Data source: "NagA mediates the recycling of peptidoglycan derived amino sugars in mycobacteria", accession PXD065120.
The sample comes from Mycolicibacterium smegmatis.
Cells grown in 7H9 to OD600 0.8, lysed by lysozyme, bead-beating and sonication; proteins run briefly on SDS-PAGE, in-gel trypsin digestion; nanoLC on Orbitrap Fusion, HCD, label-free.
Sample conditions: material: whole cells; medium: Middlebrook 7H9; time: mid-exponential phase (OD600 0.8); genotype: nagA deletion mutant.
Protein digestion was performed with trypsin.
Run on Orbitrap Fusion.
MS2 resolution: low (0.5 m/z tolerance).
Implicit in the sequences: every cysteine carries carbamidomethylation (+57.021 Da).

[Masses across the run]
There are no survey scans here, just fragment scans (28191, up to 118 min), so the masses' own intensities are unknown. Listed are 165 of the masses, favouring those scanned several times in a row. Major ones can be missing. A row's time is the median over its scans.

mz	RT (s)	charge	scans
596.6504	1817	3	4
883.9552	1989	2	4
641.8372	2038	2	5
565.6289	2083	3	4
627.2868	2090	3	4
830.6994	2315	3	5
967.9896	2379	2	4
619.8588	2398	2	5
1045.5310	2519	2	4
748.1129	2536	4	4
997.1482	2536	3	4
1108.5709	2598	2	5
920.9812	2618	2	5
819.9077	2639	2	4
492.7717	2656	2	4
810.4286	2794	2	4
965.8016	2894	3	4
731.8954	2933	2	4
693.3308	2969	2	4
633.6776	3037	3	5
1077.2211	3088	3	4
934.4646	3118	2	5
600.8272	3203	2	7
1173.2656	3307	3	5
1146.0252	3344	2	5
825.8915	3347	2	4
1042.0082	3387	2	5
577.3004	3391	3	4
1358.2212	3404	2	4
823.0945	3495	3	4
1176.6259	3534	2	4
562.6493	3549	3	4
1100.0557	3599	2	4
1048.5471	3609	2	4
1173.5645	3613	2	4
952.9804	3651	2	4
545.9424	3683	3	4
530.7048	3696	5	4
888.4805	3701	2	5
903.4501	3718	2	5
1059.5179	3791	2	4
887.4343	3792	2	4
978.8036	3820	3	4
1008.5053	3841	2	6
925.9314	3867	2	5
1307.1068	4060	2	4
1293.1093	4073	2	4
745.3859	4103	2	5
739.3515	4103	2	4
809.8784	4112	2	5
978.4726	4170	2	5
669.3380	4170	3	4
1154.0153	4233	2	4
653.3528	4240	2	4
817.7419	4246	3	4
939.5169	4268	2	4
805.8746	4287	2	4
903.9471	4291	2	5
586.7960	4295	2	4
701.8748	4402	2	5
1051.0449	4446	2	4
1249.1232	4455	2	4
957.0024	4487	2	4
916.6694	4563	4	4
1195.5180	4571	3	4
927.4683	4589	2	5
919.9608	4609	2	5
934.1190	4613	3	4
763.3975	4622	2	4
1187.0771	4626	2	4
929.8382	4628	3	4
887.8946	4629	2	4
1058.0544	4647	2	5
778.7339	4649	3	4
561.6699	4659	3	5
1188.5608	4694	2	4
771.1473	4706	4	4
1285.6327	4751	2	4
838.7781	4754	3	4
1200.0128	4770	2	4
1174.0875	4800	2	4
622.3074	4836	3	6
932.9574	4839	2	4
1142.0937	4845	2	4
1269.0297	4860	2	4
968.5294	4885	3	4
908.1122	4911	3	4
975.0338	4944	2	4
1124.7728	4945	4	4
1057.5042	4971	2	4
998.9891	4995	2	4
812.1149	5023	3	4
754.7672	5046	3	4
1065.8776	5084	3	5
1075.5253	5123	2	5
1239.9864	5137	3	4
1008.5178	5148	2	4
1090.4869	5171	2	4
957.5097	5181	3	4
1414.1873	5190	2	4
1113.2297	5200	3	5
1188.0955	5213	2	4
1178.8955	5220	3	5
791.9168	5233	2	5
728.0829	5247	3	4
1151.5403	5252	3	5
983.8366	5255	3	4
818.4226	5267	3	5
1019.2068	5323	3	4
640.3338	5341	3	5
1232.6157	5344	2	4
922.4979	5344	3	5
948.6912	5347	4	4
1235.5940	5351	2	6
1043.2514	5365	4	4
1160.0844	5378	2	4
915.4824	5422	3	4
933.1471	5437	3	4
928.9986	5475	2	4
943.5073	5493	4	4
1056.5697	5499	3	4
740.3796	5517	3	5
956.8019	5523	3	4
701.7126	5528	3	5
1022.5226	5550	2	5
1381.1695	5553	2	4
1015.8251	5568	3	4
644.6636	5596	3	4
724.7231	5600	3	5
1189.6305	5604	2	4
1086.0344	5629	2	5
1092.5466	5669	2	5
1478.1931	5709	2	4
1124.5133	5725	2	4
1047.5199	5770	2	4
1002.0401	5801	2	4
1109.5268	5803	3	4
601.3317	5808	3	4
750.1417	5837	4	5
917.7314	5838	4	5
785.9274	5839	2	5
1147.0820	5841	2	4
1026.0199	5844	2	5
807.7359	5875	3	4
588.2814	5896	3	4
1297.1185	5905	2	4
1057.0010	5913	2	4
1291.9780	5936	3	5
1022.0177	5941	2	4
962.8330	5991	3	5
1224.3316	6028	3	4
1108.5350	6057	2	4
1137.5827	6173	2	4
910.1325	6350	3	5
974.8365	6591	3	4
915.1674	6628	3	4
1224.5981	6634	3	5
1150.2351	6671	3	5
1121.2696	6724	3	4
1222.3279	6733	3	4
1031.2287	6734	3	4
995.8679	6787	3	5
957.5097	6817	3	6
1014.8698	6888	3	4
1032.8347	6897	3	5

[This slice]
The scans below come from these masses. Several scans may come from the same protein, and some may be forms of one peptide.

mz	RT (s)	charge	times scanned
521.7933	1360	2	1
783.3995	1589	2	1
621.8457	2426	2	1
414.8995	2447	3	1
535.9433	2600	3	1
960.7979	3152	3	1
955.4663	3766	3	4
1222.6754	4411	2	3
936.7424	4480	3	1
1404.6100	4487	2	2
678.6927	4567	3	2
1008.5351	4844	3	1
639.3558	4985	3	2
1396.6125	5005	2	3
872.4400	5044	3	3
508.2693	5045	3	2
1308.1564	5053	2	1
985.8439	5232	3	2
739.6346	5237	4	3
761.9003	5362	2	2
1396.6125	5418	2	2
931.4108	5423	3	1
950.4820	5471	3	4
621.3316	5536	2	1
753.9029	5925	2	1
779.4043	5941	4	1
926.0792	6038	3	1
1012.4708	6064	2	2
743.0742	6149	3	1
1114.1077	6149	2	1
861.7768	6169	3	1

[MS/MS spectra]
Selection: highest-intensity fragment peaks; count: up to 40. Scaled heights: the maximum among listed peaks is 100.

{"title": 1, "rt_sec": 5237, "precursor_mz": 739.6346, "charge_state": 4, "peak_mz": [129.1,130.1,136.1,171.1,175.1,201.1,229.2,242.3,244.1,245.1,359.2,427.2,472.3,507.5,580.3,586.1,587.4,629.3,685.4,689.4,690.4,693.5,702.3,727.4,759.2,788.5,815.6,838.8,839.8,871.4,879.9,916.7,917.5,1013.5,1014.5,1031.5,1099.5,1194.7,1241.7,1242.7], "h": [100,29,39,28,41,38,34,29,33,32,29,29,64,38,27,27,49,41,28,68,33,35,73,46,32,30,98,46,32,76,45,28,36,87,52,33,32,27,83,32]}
Fragment annotation: 175.1 is y1, 359.2 is y3, 472.3 is y4, 587.4 is y5, 702.3 is y6, 916.7 is y8, 1013.5 is y9, 507.5 is y9^2, 693.5 is y12^2, 759.2 is y13^2, 879.9 is y15^2, 229.2 is b2, 727.4 is b7, 1099.5 is b11, 685.4 is y6-17, 580.3 is b6-18, 201.1 is a2, 815.6 is y14^2 or y7, 1014.5 is y9 isotope
Best hit: IDKGLAEEADGVQLMKPM[Oxidation]PTLDDLLAR
Chance of being right: 55%
Other contenders: IDKGLAEEADGVQLM[Oxidation]KPMPTLDDLLAR (confidence 40%)
The site of the modification is ambiguous.

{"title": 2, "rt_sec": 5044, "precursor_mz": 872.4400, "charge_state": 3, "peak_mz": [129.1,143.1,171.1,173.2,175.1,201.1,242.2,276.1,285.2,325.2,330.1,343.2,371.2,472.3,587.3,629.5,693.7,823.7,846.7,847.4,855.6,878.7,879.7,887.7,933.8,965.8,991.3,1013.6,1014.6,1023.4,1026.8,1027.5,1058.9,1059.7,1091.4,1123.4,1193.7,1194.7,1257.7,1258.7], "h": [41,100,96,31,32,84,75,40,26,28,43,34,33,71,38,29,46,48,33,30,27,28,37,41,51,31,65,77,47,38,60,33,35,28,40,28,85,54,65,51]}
Fragment annotation: 175.1 is y1, 472.3 is y4, 587.3 is y5, 1013.6 is y9, 1257.7 is y11, 629.5 is y11^2, 693.7 is y12^2, 823.7 is y14^2, 887.7 is y15^2, 965.8 is y17^2, 1023.4 is y18^2, 1058.9 is y19^2, 1123.4 is y20^2, 171.1 is b2, 242.2 is b3, 371.2 is b4, 285.2 is y5-18^2, 878.7 is y15-18^2, 143.1 is a2, 1014.6 is y9 isotope, 1258.7 is y11 isotope
Best hit: GLAEEADGVQLM[Oxidation]KPM[Oxidation]PTLDDLLAR
Chance of being right: 99%

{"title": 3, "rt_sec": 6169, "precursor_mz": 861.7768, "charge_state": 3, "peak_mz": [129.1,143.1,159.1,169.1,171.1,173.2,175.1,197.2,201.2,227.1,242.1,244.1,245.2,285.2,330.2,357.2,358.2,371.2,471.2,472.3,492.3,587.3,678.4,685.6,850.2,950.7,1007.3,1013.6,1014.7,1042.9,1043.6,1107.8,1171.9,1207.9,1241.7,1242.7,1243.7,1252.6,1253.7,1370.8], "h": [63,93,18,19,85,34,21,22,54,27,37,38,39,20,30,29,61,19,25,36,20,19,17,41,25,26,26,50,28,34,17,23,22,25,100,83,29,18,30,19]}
Compared with scan 2, the neutral mass is about 31.99 Da lighter. Shared peaks include that scan's b2, b3, b4, y1, y4, y5 and y9. Shifted by that mass, divided by the ion's charge: scan 2's y18^2 to 1007.3, y19^2 to 1042.9.
Fragment annotation: 175.1 is y1, 472.3 is y4, 587.3 is y5, 1013.6 is y9, 1241.7 is y11, 685.6 is y12^2, 1007.3 is y18^2, 1042.9 is y19^2, 1171.9 is y21^2, 171.1 is b2, 242.1 is b3, 371.2 is b4, 143.1 is a2, 1014.7 is y9 isotope, 1242.7 is y11 isotope
Best hit: GLAEEADGVQLMKPMPTLDDLLAR
Chance of being right: 90%

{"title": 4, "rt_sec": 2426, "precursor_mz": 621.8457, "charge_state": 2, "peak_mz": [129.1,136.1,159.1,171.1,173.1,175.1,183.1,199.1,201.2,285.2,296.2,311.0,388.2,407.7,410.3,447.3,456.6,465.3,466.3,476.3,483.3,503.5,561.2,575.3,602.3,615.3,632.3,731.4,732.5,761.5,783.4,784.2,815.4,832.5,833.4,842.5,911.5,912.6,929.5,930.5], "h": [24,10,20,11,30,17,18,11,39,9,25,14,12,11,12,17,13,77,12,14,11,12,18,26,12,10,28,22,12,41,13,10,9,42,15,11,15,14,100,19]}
Fragment annotation: 447.3 is y3, 561.2 is y4, 632.3 is y5, 731.4 is y6, 832.5 is y7, 929.5 is y8, 465.3 is y8^2, 201.2 is b2, 129.1 is y1-18, 615.3 is y5-17, 815.4 is y7-17, 911.5 is y8-18, 183.1 is b2-18, 296.2 is b3-18, 173.1 is a2, 136.1 is imm. Y, 732.5 is y6 isotope, 833.4 is y7 isotope, 930.5 is y8 isotope
Best hit: LSLPTVANHYK
Chance of being right: 99%

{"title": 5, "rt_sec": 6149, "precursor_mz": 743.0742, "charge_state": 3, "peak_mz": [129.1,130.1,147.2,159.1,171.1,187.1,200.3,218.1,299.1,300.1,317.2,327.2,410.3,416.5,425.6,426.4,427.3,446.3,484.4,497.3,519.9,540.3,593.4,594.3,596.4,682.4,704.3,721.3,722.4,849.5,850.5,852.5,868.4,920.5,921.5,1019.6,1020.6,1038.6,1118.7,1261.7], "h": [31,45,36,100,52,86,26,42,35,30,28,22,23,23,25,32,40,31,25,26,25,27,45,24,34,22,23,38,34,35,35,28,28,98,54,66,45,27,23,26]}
Fragment annotation: 147.2 is y1, 218.1 is y2, 317.2 is y3, 446.3 is y4, 593.4 is y5, 721.3 is y6, 849.5 is y7, 425.6 is y7^2, 920.5 is y8, 1019.6 is y9, 1118.7 is y10, 187.1 is b2, 868.4 is b10, 484.4 is b11^2, 1038.6 is b12, 519.9 is b12^2, 129.1 is y1-18, 130.1 is y1-17, 704.3 is y6-17, 410.3 is b5-18, 682.4 is a8, 159.1 is a2 or y3^2, 921.5 is y8 isotope, 1020.6 is y9 isotope
Best hit: SVIGAANPTGVAAVVAQQFEVAK
Chance of being right: 99%

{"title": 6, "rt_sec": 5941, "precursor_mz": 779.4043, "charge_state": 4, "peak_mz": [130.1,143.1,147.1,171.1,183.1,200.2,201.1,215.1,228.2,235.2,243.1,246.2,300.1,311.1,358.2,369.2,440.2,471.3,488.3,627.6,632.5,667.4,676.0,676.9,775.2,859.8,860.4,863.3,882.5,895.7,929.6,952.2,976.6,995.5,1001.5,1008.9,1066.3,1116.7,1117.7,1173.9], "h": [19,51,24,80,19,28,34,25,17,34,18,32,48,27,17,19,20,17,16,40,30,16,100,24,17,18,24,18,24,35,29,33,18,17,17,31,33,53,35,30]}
Fragment annotation: 147.1 is y1, 246.2 is y2, 488.3 is y4, 1001.5 is y9, 627.6 is y11^2, 676.0 is y12^2, 860.4 is y15^2, 895.7 is y16^2, 952.2 is y17^2, 1008.9 is y18^2, 1066.3 is y19^2, 1116.7 is y20^2, 863.3 is y23^3, 171.1 is b2, 300.1 is b3, 130.1 is y1-17, 228.2 is y2-18, 358.2 is y3-17, 471.3 is y4-17, 143.1 is a2, 775.2 is parent-18^4
Best hit: VAELDNQLTDLLAPRDPHDADDIVLEVK
Chance of being right: 99%

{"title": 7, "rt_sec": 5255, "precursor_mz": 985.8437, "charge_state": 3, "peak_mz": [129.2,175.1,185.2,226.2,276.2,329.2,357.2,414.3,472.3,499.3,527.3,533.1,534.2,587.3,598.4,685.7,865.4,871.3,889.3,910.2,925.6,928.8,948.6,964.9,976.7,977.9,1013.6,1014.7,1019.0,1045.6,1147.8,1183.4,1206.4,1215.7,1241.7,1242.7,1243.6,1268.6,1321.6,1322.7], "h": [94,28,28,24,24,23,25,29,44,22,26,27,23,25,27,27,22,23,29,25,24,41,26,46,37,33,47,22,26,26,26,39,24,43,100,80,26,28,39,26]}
Compared with scan 2, the neutral mass is about 340.21 Da heavier. Shared peaks include scan 2's y1, y4, y5 and y9.
Fragment annotation: 175.1 is y1, 472.3 is y4, 587.3 is y5, 1013.6 is y9, 1241.7 is y11, 685.7 is y12^2, 928.8 is y16^2, 910.2 is y25^3, 357.2 is b3, 414.3 is b4, 527.3 is b5, 598.4 is b6, 329.2 is a3, 948.6 is y17-18^2 or y26^3, 1014.7 is y9 isotope
Best hit: IDKGLAEEADGVQLM[Oxidation]KPMPTLDDLLAR
Chance of being right: 85%

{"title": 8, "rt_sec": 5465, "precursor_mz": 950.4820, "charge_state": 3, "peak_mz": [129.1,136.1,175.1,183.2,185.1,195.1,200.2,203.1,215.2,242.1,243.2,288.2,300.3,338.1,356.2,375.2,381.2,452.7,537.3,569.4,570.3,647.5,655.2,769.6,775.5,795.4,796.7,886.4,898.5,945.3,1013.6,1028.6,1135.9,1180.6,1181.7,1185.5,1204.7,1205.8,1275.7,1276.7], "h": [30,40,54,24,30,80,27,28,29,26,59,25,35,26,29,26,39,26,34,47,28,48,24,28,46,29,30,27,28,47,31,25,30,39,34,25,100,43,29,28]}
Fragment annotation: 175.1 is y1, 288.2 is y2, 375.2 is y3, 775.5 is y7, 1180.6 is y11, 647.5 is y12^2, 195.1 is b2, 381.2 is b3, 795.4 is b7, 1275.7 is y12-18, 136.1 is imm. Y
Best hit: HGWTVTLLDETTSDLGGYKDATLSIR
Chance of being right: 90%

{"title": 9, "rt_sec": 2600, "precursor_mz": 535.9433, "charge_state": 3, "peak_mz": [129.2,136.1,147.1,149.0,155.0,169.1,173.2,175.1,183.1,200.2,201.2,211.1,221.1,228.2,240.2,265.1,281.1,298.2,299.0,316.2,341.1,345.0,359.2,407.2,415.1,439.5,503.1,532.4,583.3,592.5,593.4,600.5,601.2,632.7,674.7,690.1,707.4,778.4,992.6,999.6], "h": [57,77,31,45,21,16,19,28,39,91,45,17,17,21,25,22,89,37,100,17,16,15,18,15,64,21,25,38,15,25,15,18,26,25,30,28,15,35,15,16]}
Fragment annotation: 147.1 is y1, 407.2 is y3, 439.5 is y7^2, 992.6 is y8, 532.4 is y9^2, 632.7 is y11^2, 690.1 is y12^2, 228.2 is b2, 600.5 is b11^2, 129.2 is y1-18, 211.1 is b2-17, 200.2 is a2
Best hit: NLDSLADDQKVM[Oxidation]LK
Chance of being right: 99%

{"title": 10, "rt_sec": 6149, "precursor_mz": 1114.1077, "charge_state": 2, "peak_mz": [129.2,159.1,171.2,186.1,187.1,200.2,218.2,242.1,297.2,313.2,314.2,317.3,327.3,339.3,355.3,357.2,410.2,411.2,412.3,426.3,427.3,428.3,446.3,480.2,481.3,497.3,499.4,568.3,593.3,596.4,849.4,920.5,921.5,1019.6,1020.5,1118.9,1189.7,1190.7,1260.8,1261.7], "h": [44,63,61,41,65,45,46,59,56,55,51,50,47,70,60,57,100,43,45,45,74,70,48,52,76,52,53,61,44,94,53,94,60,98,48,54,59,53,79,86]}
The same neutral mass as scan 5, in a different charge state and at about the same time. Recurring here: scan 5's b2, y2, y3, y4, y5, y7, y8 and y9.
Fragment annotation: 218.2 is y2, 317.3 is y3, 446.3 is y4, 593.3 is y5, 849.4 is y7, 920.5 is y8, 1019.6 is y9, 1189.7 is y11, 1260.8 is y12, 187.1 is b2, 357.2 is b4, 499.4 is b6, 129.2 is y1-18, 200.2 is y2-18, 339.3 is b4-18, 410.2 is b5-18, 481.3 is b6-18, 159.1 is a2, 921.5 is y8 isotope, 1020.5 is y9 isotope, 1190.7 is y11 isotope
Best hit: SVIGAANPTGVAAVVAQQFEVAK
Chance of being right: 99%

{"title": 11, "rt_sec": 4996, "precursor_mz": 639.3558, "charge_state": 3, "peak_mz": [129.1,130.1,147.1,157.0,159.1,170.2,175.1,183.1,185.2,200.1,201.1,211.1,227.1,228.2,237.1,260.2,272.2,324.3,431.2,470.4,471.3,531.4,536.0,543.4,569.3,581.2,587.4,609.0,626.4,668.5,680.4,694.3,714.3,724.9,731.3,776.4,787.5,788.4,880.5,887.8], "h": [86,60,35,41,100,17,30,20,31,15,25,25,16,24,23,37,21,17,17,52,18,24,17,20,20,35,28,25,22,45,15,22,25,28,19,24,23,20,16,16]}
Fragment annotation: 147.1 is y1, 260.2 is y2, 470.4 is y4, 569.3 is y5, 668.5 is y6, 185.2 is b2, 129.1 is y1-18, 587.4 is b10-18^2, 157.0 is a2, 228.2 is a3, 159.1 is imm. W, 471.3 is y4 isotope
Best hit: PSATYLWEDKGVVPLLK
Chance of being right: 85%

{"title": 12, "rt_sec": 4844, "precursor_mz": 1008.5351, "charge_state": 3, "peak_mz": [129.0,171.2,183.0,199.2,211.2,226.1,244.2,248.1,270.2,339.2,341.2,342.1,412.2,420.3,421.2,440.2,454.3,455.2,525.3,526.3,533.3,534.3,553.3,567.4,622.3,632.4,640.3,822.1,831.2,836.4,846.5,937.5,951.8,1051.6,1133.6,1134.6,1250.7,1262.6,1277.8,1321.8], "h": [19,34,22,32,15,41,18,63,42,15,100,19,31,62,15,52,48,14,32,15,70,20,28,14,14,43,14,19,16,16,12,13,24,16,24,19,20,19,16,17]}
Fragment annotation: 567.4 is y5, 341.2 is y6^2, 836.4 is y8, 937.5 is y9, 1051.6 is y10, 1250.7 is y12, 1277.8 is y24^2, 199.2 is b2, 270.2 is b3, 553.3 is b11^2, 831.2 is b16^2, 244.2 is y2-18, 822.1 is b16-18^2, 171.2 is a2
Best hit: VVALSGGYSRDEANKLLAQNTGVIASFSR
Chance of being right: 90%

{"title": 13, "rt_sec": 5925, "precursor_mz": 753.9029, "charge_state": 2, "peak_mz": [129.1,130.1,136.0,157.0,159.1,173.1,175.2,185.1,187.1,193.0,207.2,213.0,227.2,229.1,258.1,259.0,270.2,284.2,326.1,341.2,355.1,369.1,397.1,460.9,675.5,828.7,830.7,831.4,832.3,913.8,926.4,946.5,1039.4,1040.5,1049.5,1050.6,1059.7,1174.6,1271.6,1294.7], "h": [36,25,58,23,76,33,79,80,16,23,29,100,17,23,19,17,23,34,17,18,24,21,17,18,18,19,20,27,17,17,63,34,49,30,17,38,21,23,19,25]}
Fragment annotation: 175.2 is y1, 926.4 is y7, 1039.4 is y8, 1294.7 is y11, 213.0 is b2, 284.2 is b3, 185.1 is a2, 1040.5 is y8 isotope
Best hit: VLAAILFEQTMDR
Chance of being right: 99%

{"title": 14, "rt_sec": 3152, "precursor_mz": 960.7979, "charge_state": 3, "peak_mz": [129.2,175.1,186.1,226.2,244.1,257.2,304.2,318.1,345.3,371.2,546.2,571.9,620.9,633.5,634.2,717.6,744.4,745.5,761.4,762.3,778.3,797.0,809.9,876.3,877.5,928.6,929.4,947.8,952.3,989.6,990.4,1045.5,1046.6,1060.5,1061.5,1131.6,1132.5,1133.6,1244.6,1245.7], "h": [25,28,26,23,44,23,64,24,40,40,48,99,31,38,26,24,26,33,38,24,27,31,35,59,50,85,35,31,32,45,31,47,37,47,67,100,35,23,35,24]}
Fragment annotation: 244.1 is y2, 345.3 is y3, 546.2 is y6, 633.5 is y7, 761.4 is y8, 876.3 is y9, 989.6 is y10, 1060.5 is y11, 1131.6 is y12, 1244.6 is y13, 745.5 is b14^2, 129.2 is y1-18, 226.2 is y2-18, 744.4 is y8-17, 186.1 is a2, 762.3 is y8 isotope, 990.4 is y10 isotope, 1132.5 is y12 isotope, 1245.7 is y13 isotope
Best hit: VNQQQADKM[Oxidation]TSGQGFIAALDQSGGSTPK
Chance of being right: 90%

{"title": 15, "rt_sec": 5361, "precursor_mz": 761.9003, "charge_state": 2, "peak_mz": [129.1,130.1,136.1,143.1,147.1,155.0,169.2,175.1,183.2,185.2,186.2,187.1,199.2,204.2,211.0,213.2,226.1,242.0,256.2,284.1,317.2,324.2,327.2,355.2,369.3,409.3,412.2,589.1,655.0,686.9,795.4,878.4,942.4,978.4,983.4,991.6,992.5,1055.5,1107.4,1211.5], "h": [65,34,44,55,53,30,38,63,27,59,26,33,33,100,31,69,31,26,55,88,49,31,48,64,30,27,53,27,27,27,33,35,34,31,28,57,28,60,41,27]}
Compared with scan 13, the neutral mass is about 15.99 Da heavier. Shared peaks include scan 13's b2, b3 and y1. Shifted by that mass: scan 13's y7 to 942.4, y8 to 1055.5.
Fragment annotation: 175.1 is y1, 795.4 is y6, 942.4 is y7, 1055.5 is y8, 213.2 is b2, 284.1 is b3, 355.2 is b4, 185.2 is a2, 256.2 is a3, 327.2 is a4
Best hit: VLAAILFEQTM[Oxidation]DR
Chance of being right: 99%

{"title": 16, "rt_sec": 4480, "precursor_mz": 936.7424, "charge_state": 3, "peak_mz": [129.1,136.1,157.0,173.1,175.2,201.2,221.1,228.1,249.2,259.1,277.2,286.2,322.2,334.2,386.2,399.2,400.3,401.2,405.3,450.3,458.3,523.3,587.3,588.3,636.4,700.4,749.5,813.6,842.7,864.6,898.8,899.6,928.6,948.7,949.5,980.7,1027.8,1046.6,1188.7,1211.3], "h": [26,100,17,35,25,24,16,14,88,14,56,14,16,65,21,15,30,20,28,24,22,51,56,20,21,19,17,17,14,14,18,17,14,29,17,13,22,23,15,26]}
Fragment annotation: 175.2 is y1, 322.2 is y2, 450.3 is y3, 587.3 is y4, 700.4 is y5, 813.6 is y6, 928.6 is y7, 898.8 is y14^2, 980.7 is y15^2, 1188.7 is y19^2, 277.2 is b2, 334.2 is b3, 259.1 is b2-18, 249.2 is a2, 405.3 is a4, 136.1 is imm. Y, 588.3 is y4 isotope
Best hit: LYGVEESAYSNEDEM[Oxidation]FDLIHQM[Oxidation]R
Chance of being right: 99%

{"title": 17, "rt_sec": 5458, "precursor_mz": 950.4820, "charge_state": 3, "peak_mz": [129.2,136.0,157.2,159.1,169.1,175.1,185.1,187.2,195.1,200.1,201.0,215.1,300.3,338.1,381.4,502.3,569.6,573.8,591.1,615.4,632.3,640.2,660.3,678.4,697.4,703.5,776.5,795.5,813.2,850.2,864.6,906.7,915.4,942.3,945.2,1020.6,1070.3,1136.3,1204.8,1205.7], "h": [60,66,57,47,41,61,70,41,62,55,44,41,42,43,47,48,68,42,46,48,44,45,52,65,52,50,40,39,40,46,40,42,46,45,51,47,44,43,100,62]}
Same precursor as scan 8 and at about the same time. Recurring here: that scan's b2, b7 and y1.
Fragment annotation: 175.1 is y1, 660.3 is y6, 195.1 is b2, 795.5 is b7, 157.2 is y1-18, 136.0 is imm. Y, 159.1 is imm. W
Best hit: HGWTVTLLDETTSDLGGYKDATLSIR
Chance of being right: 60%

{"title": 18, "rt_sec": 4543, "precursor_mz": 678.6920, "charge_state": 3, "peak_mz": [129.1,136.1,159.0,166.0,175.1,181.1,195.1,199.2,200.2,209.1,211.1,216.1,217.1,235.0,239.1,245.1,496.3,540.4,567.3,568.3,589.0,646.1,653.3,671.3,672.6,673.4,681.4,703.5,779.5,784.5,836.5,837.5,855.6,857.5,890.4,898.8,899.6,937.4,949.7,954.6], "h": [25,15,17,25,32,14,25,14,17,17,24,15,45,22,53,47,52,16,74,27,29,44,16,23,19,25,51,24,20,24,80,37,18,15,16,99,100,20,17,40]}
Compared with scan 12, the neutral mass is about 989.53 Da lighter. The peaks in common include scan 12's y5, y8 and y9.
Fragment annotation: 175.1 is y1, 496.3 is y4, 567.3 is y5, 779.5 is y7, 836.5 is y8, 937.4 is y9, 245.1 is b2, 671.3 is b6, 784.5 is b7, 855.6 is b8, 653.3 is b6-18, 540.4 is b10-18^2, 217.1 is a2, 568.3 is y5 isotope, 837.5 is y8 isotope
Best hit: DEANKLLAQNTGVIASFSR
Chance of being right: 99%

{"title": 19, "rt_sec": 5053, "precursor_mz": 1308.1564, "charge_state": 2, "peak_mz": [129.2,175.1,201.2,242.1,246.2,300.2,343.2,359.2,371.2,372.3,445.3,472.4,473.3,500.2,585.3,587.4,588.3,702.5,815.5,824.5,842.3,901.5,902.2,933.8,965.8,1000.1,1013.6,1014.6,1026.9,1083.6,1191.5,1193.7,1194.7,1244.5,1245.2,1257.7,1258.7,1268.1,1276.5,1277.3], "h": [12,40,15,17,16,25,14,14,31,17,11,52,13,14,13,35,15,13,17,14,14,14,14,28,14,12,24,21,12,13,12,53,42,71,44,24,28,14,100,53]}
Same neutral mass as scan 2, at another charge and at about the same time. The peaks in common include scan 2's b3, b4, y1, y4, y5, y9, y11 and y17^2.
Fragment annotation: 175.1 is y1, 246.2 is y2, 359.2 is y3, 472.4 is y4, 587.4 is y5, 702.5 is y6, 815.5 is y7, 1013.6 is y9, 1257.7 is y11, 965.8 is y17^2, 242.1 is b3, 371.2 is b4, 500.2 is b5, 842.3 is b9, 1083.6 is b11, 343.2 is a4, 473.3 is y4 isotope, 588.3 is y5 isotope
Best hit: GLAEEADGVQLM[Oxidation]KPM[Oxidation]PTLDDLLAR
Chance of being right: 99%

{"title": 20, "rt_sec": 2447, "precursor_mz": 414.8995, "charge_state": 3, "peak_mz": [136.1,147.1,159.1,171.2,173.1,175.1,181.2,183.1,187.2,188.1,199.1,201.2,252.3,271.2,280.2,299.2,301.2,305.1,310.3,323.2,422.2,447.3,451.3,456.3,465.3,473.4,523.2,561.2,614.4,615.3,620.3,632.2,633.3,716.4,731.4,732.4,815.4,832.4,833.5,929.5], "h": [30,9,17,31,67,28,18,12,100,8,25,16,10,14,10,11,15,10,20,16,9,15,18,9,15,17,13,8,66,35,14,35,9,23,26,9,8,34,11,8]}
The same neutral mass as scan 4, in a different charge state and at about the same time. Recurring here: that scan's b2, y3, y5, y6, y7, y8 and y8^2.
Fragment annotation: 147.1 is y1, 310.3 is y2, 447.3 is y3, 632.2 is y5, 731.4 is y6, 832.4 is y7, 929.5 is y8, 465.3 is y8^2, 201.2 is b2, 815.4 is y7-17, 456.3 is y8-18^2, 183.1 is b2-18, 173.1 is a2, 136.1 is imm. Y, 633.3 is y5 isotope, 732.4 is y6 isotope, 833.5 is y7 isotope
Best hit: LSLPTVANHYK
Chance of being right: 99%

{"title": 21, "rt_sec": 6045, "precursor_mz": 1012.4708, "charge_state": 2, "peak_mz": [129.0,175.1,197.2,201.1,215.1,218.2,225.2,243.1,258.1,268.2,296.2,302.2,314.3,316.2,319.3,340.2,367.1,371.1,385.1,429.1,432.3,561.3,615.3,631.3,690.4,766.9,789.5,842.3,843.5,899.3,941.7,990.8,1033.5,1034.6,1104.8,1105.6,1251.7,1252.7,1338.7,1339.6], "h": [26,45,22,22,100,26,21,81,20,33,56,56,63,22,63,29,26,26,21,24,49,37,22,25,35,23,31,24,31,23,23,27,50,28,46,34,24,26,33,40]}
Fragment annotation: 218.2 is y2, 319.3 is y3, 432.3 is y4, 561.3 is y5, 690.4 is y6, 789.5 is y7, 1033.5 is y9, 1104.8 is y10, 1251.7 is y11, 1338.7 is y12, 243.1 is b2, 314.3 is b3, 385.1 is b4, 615.3 is b6, 129.0 is y1-18, 201.1 is y2-17, 225.2 is b2-18, 296.2 is b3-18, 367.1 is b4-18, 215.1 is a2, 1034.6 is y9 isotope, 1105.6 is y10 isotope
Best hit: ELAADDASFADEVEELTAK
Chance of being right: 99%

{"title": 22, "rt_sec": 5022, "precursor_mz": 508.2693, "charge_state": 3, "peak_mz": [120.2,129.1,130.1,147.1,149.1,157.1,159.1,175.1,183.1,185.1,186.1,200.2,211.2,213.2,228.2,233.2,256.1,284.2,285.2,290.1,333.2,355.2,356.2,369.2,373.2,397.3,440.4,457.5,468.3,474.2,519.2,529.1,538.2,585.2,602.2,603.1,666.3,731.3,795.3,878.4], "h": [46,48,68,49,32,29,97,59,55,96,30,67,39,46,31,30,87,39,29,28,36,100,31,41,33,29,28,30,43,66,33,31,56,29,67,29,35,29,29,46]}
The same neutral mass as scan 15, at another charge, but 6 min earlier. Recurring here: scan 15's b2, b3, b4, y1 and y6.
Fragment annotation: 175.1 is y1, 290.1 is y2, 538.2 is y4, 666.3 is y5, 795.3 is y6, 585.2 is y9^2, 213.2 is b2, 284.2 is b3, 355.2 is b4, 468.3 is b5, 157.1 is y1-18, 256.1 is a3, 440.4 is a5, 120.2 is imm. F, 356.2 is b4 isotope
Best hit: VLAAILFEQTM[Oxidation]DR
Chance of being right: 99%

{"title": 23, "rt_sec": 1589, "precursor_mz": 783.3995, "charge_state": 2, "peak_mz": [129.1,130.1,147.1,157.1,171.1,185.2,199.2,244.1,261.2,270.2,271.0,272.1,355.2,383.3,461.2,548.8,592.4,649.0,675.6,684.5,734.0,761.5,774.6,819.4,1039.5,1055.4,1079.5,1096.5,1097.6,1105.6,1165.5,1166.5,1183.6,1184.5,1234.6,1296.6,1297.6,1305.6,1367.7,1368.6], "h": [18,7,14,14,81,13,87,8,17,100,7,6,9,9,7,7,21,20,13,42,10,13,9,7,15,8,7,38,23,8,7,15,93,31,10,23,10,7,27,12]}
Against scan 12, the neutral mass is about 1457.80 Da lighter. The peaks in common include that scan's b2 and b3. Shifted by that mass, divided by the ion's charge: scan 12's y24^2 to 548.8 (y10^2 here).
Fragment annotation: 147.1 is y1, 261.2 is y2, 461.2 is y4, 819.4 is y7, 1039.5 is y9, 1096.5 is y10, 548.8 is y10^2, 1183.6 is y11, 592.4 is y11^2, 1296.6 is y12, 649.0 is y12^2, 1367.7 is y13, 684.5 is y13^2, 734.0 is y14^2, 199.2 is b2, 270.2 is b3, 383.3 is b4, 1105.6 is b11, 1234.6 is b12, 1305.6 is b13, 129.1 is y1-18, 244.1 is y2-17, 1079.5 is y10-17, 1165.5 is y11-18, 1166.5 is y11-17, 675.6 is y13-18^2, 171.1 is a2, 355.2 is a4, 774.6 is parent-18^2, 1097.6 is y10 isotope, 1184.5 is y11 isotope, 1297.6 is y12 isotope, 1368.6 is y13 isotope
Best hit: VVALSGGYSRDEANK
Chance of being right: 99%

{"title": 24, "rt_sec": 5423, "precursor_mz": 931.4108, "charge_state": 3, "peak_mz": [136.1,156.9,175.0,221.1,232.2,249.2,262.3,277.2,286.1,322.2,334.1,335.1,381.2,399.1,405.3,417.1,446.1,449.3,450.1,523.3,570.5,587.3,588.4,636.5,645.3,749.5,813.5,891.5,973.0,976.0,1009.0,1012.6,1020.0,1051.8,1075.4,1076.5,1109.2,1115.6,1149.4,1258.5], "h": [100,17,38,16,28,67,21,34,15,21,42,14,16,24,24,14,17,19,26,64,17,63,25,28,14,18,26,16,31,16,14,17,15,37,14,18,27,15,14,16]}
Compared with scan 16, the neutral mass is about 15.99 Da lighter. Recurring here: scan 16's b2, b3, y1, y2, y3, y4 and y6.
Fragment annotation: 175.0 is y1, 322.2 is y2, 450.1 is y3, 587.3 is y4, 813.5 is y6, 1075.4 is y8, 1051.8 is y17^2, 1258.5 is y21^2, 277.2 is b2, 334.1 is b3, 1012.6 is b9, 249.2 is a2, 405.3 is a4, 136.1 is imm. Y, 588.4 is y4 isotope
Best hit: LYGVEESAYSNEDEMFDLIHQM[Oxidation]R
Chance of being right: 99%

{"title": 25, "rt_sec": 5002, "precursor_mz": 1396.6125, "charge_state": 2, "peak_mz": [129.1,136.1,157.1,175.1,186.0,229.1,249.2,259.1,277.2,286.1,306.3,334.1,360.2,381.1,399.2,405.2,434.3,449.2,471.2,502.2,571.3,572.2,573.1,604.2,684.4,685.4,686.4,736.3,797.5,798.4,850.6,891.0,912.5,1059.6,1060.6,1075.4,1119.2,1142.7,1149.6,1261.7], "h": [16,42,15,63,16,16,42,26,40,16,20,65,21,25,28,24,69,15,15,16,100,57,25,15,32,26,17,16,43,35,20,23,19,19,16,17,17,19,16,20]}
The same neutral mass as scan 24, in a different charge state, but 7 min earlier. A modification may sit on another residue here, which would move the fragments between the two sites. Shared peaks include that scan's b2, b3 and y1.
Fragment annotation: 175.1 is y1, 434.3 is y3, 571.3 is y4, 684.4 is y5, 797.5 is y6, 912.5 is y7, 1059.6 is y8, 891.0 is y14^2, 277.2 is b2, 334.1 is b3, 157.1 is y1-18, 259.1 is b2-18, 249.2 is a2, 405.2 is a4, 306.3 is y2 or a3, 136.1 is imm. Y, 1060.6 is y8 isotope
Best hit: LYGVEESAYSNEDEM[Oxidation]FDLIHQMR
Chance of being right: 99%

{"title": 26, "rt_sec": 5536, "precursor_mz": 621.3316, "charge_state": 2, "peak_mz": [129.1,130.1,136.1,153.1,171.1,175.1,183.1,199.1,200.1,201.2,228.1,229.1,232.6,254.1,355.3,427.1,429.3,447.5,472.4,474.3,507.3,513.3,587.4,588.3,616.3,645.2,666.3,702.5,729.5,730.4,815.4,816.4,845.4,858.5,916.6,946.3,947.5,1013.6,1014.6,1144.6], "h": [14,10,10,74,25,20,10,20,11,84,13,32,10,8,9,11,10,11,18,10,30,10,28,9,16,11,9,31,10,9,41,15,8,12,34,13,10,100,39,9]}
Relative to scan 3, this peptide measures about 1341.66 Da lighter. Shared peaks include scan 3's y1, y4, y5 and y9.
Fragment annotation: 175.1 is y1, 472.4 is y4, 587.4 is y5, 702.5 is y6, 815.4 is y7, 916.6 is y8, 1013.6 is y9, 507.3 is y9^2, 1144.6 is y10, 229.1 is b2, 427.1 is b4, 228.1 is y2-18, 201.2 is a2, 588.3 is y5 isotope, 816.4 is y7 isotope, 1014.6 is y9 isotope
Best hit: PMPTLDDLLAR
Chance of being right: 99%

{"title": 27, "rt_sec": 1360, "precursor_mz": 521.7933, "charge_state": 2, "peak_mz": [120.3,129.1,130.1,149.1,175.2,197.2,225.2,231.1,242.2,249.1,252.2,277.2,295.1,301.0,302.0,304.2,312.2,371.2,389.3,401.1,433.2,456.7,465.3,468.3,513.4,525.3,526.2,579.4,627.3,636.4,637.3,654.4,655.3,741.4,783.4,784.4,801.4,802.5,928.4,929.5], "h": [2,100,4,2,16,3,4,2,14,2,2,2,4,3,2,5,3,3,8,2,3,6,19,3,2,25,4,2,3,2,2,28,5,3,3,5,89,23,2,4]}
Fragment annotation: 175.2 is y1, 312.2 is y2, 468.3 is y4, 525.3 is y5, 654.4 is y6, 801.4 is y7, 929.5 is y8, 465.3 is y8^2, 242.2 is b2, 389.3 is b3, 295.1 is y2-17, 636.4 is y6-18, 783.4 is y7-18, 784.4 is y7-17, 225.2 is b2-17, 371.2 is b3-18, 526.2 is y5 isotope, 655.3 is y6 isotope, 802.5 is y7 isotope
Best hit: LKFEGGVHR
Chance of being right: 99%

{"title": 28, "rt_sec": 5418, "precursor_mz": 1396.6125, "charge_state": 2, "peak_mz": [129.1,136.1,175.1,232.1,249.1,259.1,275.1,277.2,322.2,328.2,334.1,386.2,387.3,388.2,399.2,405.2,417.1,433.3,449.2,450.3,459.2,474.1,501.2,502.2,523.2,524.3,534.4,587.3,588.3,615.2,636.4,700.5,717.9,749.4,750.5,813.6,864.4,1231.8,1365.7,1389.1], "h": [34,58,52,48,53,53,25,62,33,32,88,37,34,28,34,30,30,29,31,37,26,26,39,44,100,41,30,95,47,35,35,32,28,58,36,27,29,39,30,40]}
Same precursor as scan 25, but 7 min later. A modification may sit on another residue here, which would move the fragments between the two sites. Shared peaks include that scan's b2, b3 and y1.
Fragment annotation: 175.1 is y1, 322.2 is y2, 450.3 is y3, 587.3 is y4, 700.5 is y5, 813.6 is y6, 277.2 is b2, 334.1 is b3, 433.3 is b4, 259.1 is b2-18, 249.1 is a2, 405.2 is a4, 136.1 is imm. Y, 588.3 is y4 isotope
Best hit: LYGVEESAYSNEDEMFDLIHQM[Oxidation]R
Chance of being right: 90%

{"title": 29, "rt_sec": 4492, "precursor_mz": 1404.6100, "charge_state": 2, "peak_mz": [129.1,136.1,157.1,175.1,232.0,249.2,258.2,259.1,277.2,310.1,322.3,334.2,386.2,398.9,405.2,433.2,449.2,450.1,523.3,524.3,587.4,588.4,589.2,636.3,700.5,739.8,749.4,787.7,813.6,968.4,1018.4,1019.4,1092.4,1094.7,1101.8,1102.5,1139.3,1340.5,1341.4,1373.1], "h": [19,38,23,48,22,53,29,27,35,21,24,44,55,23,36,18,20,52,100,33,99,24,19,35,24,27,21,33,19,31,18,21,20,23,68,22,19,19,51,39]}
The same neutral mass as scan 16, at another charge and at about the same time. Recurring here: that scan's b2, b3, y1, y2, y3, y4, y5 and y6.
Fragment annotation: 175.1 is y1, 322.3 is y2, 450.1 is y3, 587.4 is y4, 700.5 is y5, 813.6 is y6, 277.2 is b2, 334.2 is b3, 157.1 is y1-18, 249.2 is a2, 433.2 is b4 or y3-17, 136.1 is imm. Y, 588.4 is y4 isotope
Best hit: LYGVEESAYSNEDEM[Oxidation]FDLIHQM[Oxidation]R
Chance of being right: 90%

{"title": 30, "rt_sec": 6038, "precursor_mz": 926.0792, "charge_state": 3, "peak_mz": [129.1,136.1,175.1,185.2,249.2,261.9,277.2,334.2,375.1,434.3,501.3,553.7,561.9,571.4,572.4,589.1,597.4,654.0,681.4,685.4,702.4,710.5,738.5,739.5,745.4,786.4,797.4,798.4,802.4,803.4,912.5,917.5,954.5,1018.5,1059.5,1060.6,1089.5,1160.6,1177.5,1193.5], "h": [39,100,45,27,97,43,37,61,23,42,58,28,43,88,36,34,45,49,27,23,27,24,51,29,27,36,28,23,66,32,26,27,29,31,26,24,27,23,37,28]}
Compared with scan 25, this peptide measures about 15.99 Da lighter. Shared peaks include that scan's b2, b3, y1, y3, y4, y6, y7 and y8.
Fragment annotation: 175.1 is y1, 434.3 is y3, 571.4 is y4, 797.4 is y6, 912.5 is y7, 1059.5 is y8, 589.1 is y14^3, 277.2 is b2, 334.2 is b3, 249.2 is a2, 136.1 is imm. Y, 572.4 is y4 isotope
Best hit: LYGVEESAYSNEDEMFDLIHQMR
Chance of being right: 90%

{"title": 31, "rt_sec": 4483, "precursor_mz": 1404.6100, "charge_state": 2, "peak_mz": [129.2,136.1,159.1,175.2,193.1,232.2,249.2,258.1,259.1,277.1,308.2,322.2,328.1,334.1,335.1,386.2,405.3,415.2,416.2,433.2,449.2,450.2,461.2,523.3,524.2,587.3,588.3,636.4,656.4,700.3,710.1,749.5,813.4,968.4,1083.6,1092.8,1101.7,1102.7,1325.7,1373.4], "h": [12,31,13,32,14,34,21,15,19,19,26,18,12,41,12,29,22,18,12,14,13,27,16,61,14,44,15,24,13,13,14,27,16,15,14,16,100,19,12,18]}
Same precursor as scan 29 and at about the same time. Shared peaks include scan 29's b2, b3, y1, y2, y3, y4, y5 and y6.
Fragment annotation: 175.2 is y1, 322.2 is y2, 450.2 is y3, 587.3 is y4, 700.3 is y5, 813.4 is y6, 277.1 is b2, 334.1 is b3, 259.1 is b2-18, 415.2 is b4-18, 1325.7 is b12-17, 249.2 is a2, 405.3 is a4, 433.2 is b4 or y3-17, 136.1 is imm. Y, 588.3 is y4 isotope
Best hit: LYGVEESAYSNEDEM[Oxidation]FDLIHQM[Oxidation]R
Chance of being right: 90%

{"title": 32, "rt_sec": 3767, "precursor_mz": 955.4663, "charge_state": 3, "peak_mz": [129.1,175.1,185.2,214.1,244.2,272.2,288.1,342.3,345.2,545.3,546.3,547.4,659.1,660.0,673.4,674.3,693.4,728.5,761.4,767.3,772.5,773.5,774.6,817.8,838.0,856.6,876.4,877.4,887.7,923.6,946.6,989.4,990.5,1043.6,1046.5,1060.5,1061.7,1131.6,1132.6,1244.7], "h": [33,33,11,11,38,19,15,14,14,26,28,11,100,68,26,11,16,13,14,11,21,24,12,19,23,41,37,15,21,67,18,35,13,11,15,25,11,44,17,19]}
Compared with scan 14, this peptide measures about 15.99 Da lighter. The peaks in common include that scan's y3, y6, y8, y9, y10, y11, y12 and y13.
Fragment annotation: 244.2 is y2, 345.2 is y3, 546.3 is y6, 761.4 is y8, 876.4 is y9, 989.4 is y10, 1060.5 is y11, 1131.6 is y12, 1244.7 is y13, 817.8 is y17^2, 214.1 is b2, 342.3 is b3, 129.1 is y1-18, 767.3 is b7-17, 728.5 is b14-18^2, 1043.6 is b9 or b20-18^2, 547.4 is y6 isotope, 877.4 is y9 isotope, 990.5 is y10 isotope, 1061.7 is y11 isotope, 1132.6 is y12 isotope
Best hit: VNQQQADKMTSGQGFIAALDQSGGSTPK
Chance of being right: 90%

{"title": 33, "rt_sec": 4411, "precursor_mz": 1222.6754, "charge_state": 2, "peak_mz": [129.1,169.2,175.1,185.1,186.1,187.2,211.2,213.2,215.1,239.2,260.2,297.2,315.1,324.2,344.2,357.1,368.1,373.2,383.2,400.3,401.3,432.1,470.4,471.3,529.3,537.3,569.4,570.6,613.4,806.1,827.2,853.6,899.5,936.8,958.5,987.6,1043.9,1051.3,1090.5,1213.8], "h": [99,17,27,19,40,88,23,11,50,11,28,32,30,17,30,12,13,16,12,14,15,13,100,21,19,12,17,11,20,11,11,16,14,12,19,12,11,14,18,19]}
Against scan 11, this peptide measures about 528.29 Da heavier. Shared peaks include that scan's y2, y4 and y5.
Fragment annotation: 260.2 is y2, 470.4 is y4, 569.4 is y5, 853.6 is y8, 958.5 is y17^2, 1051.3 is y19^2, 215.1 is b2, 344.2 is b3, 401.3 is b4, 529.3 is b5, 129.1 is y1-18, 383.2 is b4-18, 187.2 is a2, 373.2 is y3 or a4, 1213.8 is parent-18^2, 471.3 is y4 isotope
Best hit: TIEGKPSATYLWEDKGVVPLLK
Chance of being right: 90%

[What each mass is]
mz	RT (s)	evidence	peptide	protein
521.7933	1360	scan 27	LKFEGGVHR	prfA
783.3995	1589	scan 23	VVALSGGYSRDEANK	Fructose-bisphosphate aldolase class 1 (A0QY23)
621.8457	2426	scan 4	LSLPTVANHYK	Fructose-bisphosphate aldolase class 1 (A0QY23)
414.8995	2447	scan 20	LSLPTVANHYK	Fructose-bisphosphate aldolase class 1 (A0QY23)
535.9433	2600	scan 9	NLDSLADDQKVM[Oxidation]LK	Fructose-bisphosphate aldolase class 1 (A0QY23)
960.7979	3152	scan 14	VNQQQADKM[Oxidation]TSGQGFIAALDQSGGSTPK	Fructose-bisphosphate aldolase class 1 (A0QY23)
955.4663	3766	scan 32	VNQQQADKMTSGQGFIAALDQSGGSTPK	Fructose-bisphosphate aldolase class 1 (A0QY23)
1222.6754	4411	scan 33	TIEGKPSATYLWEDKGVVPLLK	Fructose-bisphosphate aldolase class 1 (A0QY23)
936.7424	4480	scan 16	LYGVEESAYSNEDEM[Oxidation]FDLIHQM[Oxidation]R	Fructose-bisphosphate aldolase class 1 (A0QY23)
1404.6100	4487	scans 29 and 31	LYGVEESAYSNEDEM[Oxidation]FDLIHQM[Oxidation]R	Fructose-bisphosphate aldolase class 1 (A0QY23)
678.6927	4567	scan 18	DEANKLLAQNTGVIASFSR	Fructose-bisphosphate aldolase class 1 (A0QY23)
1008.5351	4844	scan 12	VVALSGGYSRDEANKLLAQNTGVIASFSR	Fructose-bisphosphate aldolase class 1 (A0QY23)
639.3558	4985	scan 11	PSATYLWEDKGVVPLLK	Fructose-bisphosphate aldolase class 1 (A0QY23)
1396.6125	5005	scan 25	LYGVEESAYSNEDEM[Oxidation]FDLIHQMR	Fructose-bisphosphate aldolase class 1 (A0QY23)
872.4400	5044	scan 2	GLAEEADGVQLM[Oxidation]KPM[Oxidation]PTLDDLLAR	Fructose-bisphosphate aldolase class 1 (A0QY23)
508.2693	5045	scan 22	VLAAILFEQTM[Oxidation]DR	Fructose-bisphosphate aldolase class 1 (A0QY23)
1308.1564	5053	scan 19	GLAEEADGVQLM[Oxidation]KPM[Oxidation]PTLDDLLAR	Fructose-bisphosphate aldolase class 1 (A0QY23)
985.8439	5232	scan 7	IDKGLAEEADGVQLM[Oxidation]KPMPTLDDLLAR	Fructose-bisphosphate aldolase class 1 (A0QY23)
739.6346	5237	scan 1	IDKGLAEEADGVQLMKPM[Oxidation]PTLDDLLAR (site uncertain)	Fructose-bisphosphate aldolase class 1 (A0QY23)
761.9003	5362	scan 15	VLAAILFEQTM[Oxidation]DR	Fructose-bisphosphate aldolase class 1 (A0QY23)
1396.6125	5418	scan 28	LYGVEESAYSNEDEMFDLIHQM[Oxidation]R	Fructose-bisphosphate aldolase class 1 (A0QY23)
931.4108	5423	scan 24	LYGVEESAYSNEDEMFDLIHQM[Oxidation]R	Fructose-bisphosphate aldolase class 1 (A0QY23)
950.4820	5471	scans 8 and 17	HGWTVTLLDETTSDLGGYKDATLSIR	prfA
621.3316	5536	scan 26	PMPTLDDLLAR	Fructose-bisphosphate aldolase class 1 (A0QY23)
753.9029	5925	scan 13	VLAAILFEQTMDR	Fructose-bisphosphate aldolase class 1 (A0QY23)
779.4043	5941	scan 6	VAELDNQLTDLLAPRDPHDADDIVLEVK	prfA
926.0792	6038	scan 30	LYGVEESAYSNEDEMFDLIHQMR	Fructose-bisphosphate aldolase class 1 (A0QY23)
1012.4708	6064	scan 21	ELAADDASFADEVEELTAK	prfA
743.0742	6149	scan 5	SVIGAANPTGVAAVVAQQFEVAK	Fructose-bisphosphate aldolase class 1 (A0QY23)
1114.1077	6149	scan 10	SVIGAANPTGVAAVVAQQFEVAK	Fructose-bisphosphate aldolase class 1 (A0QY23)
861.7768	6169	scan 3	GLAEEADGVQLMKPMPTLDDLLAR	Fructose-bisphosphate aldolase class 1 (A0QY23)

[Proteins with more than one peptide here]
- Scans 1, 2, 3, 4, 5, 7, 9, 10, 11, 12, 13, 14, 15, 16, 18, 19, 20, 22, 23, 24, 25, 26, 28, 29, 30, 31, 32 and 33: 14 peptides of Fructose-bisphosphate aldolase class 1 (MSMEG_3507, A0QY23). These scans cover residues 2-29, 33-55, 69-130, 143-165, 201-225 and 236-264 of its 297 residues.
- Scans 6, 8, 21 and 27: 4 peptides of Peptide chain release factor 1 (prfA, A0R214). These scans cover residues 68-114, 140-165 and 178-186 of its 359 residues. Scan 17 may belong here too.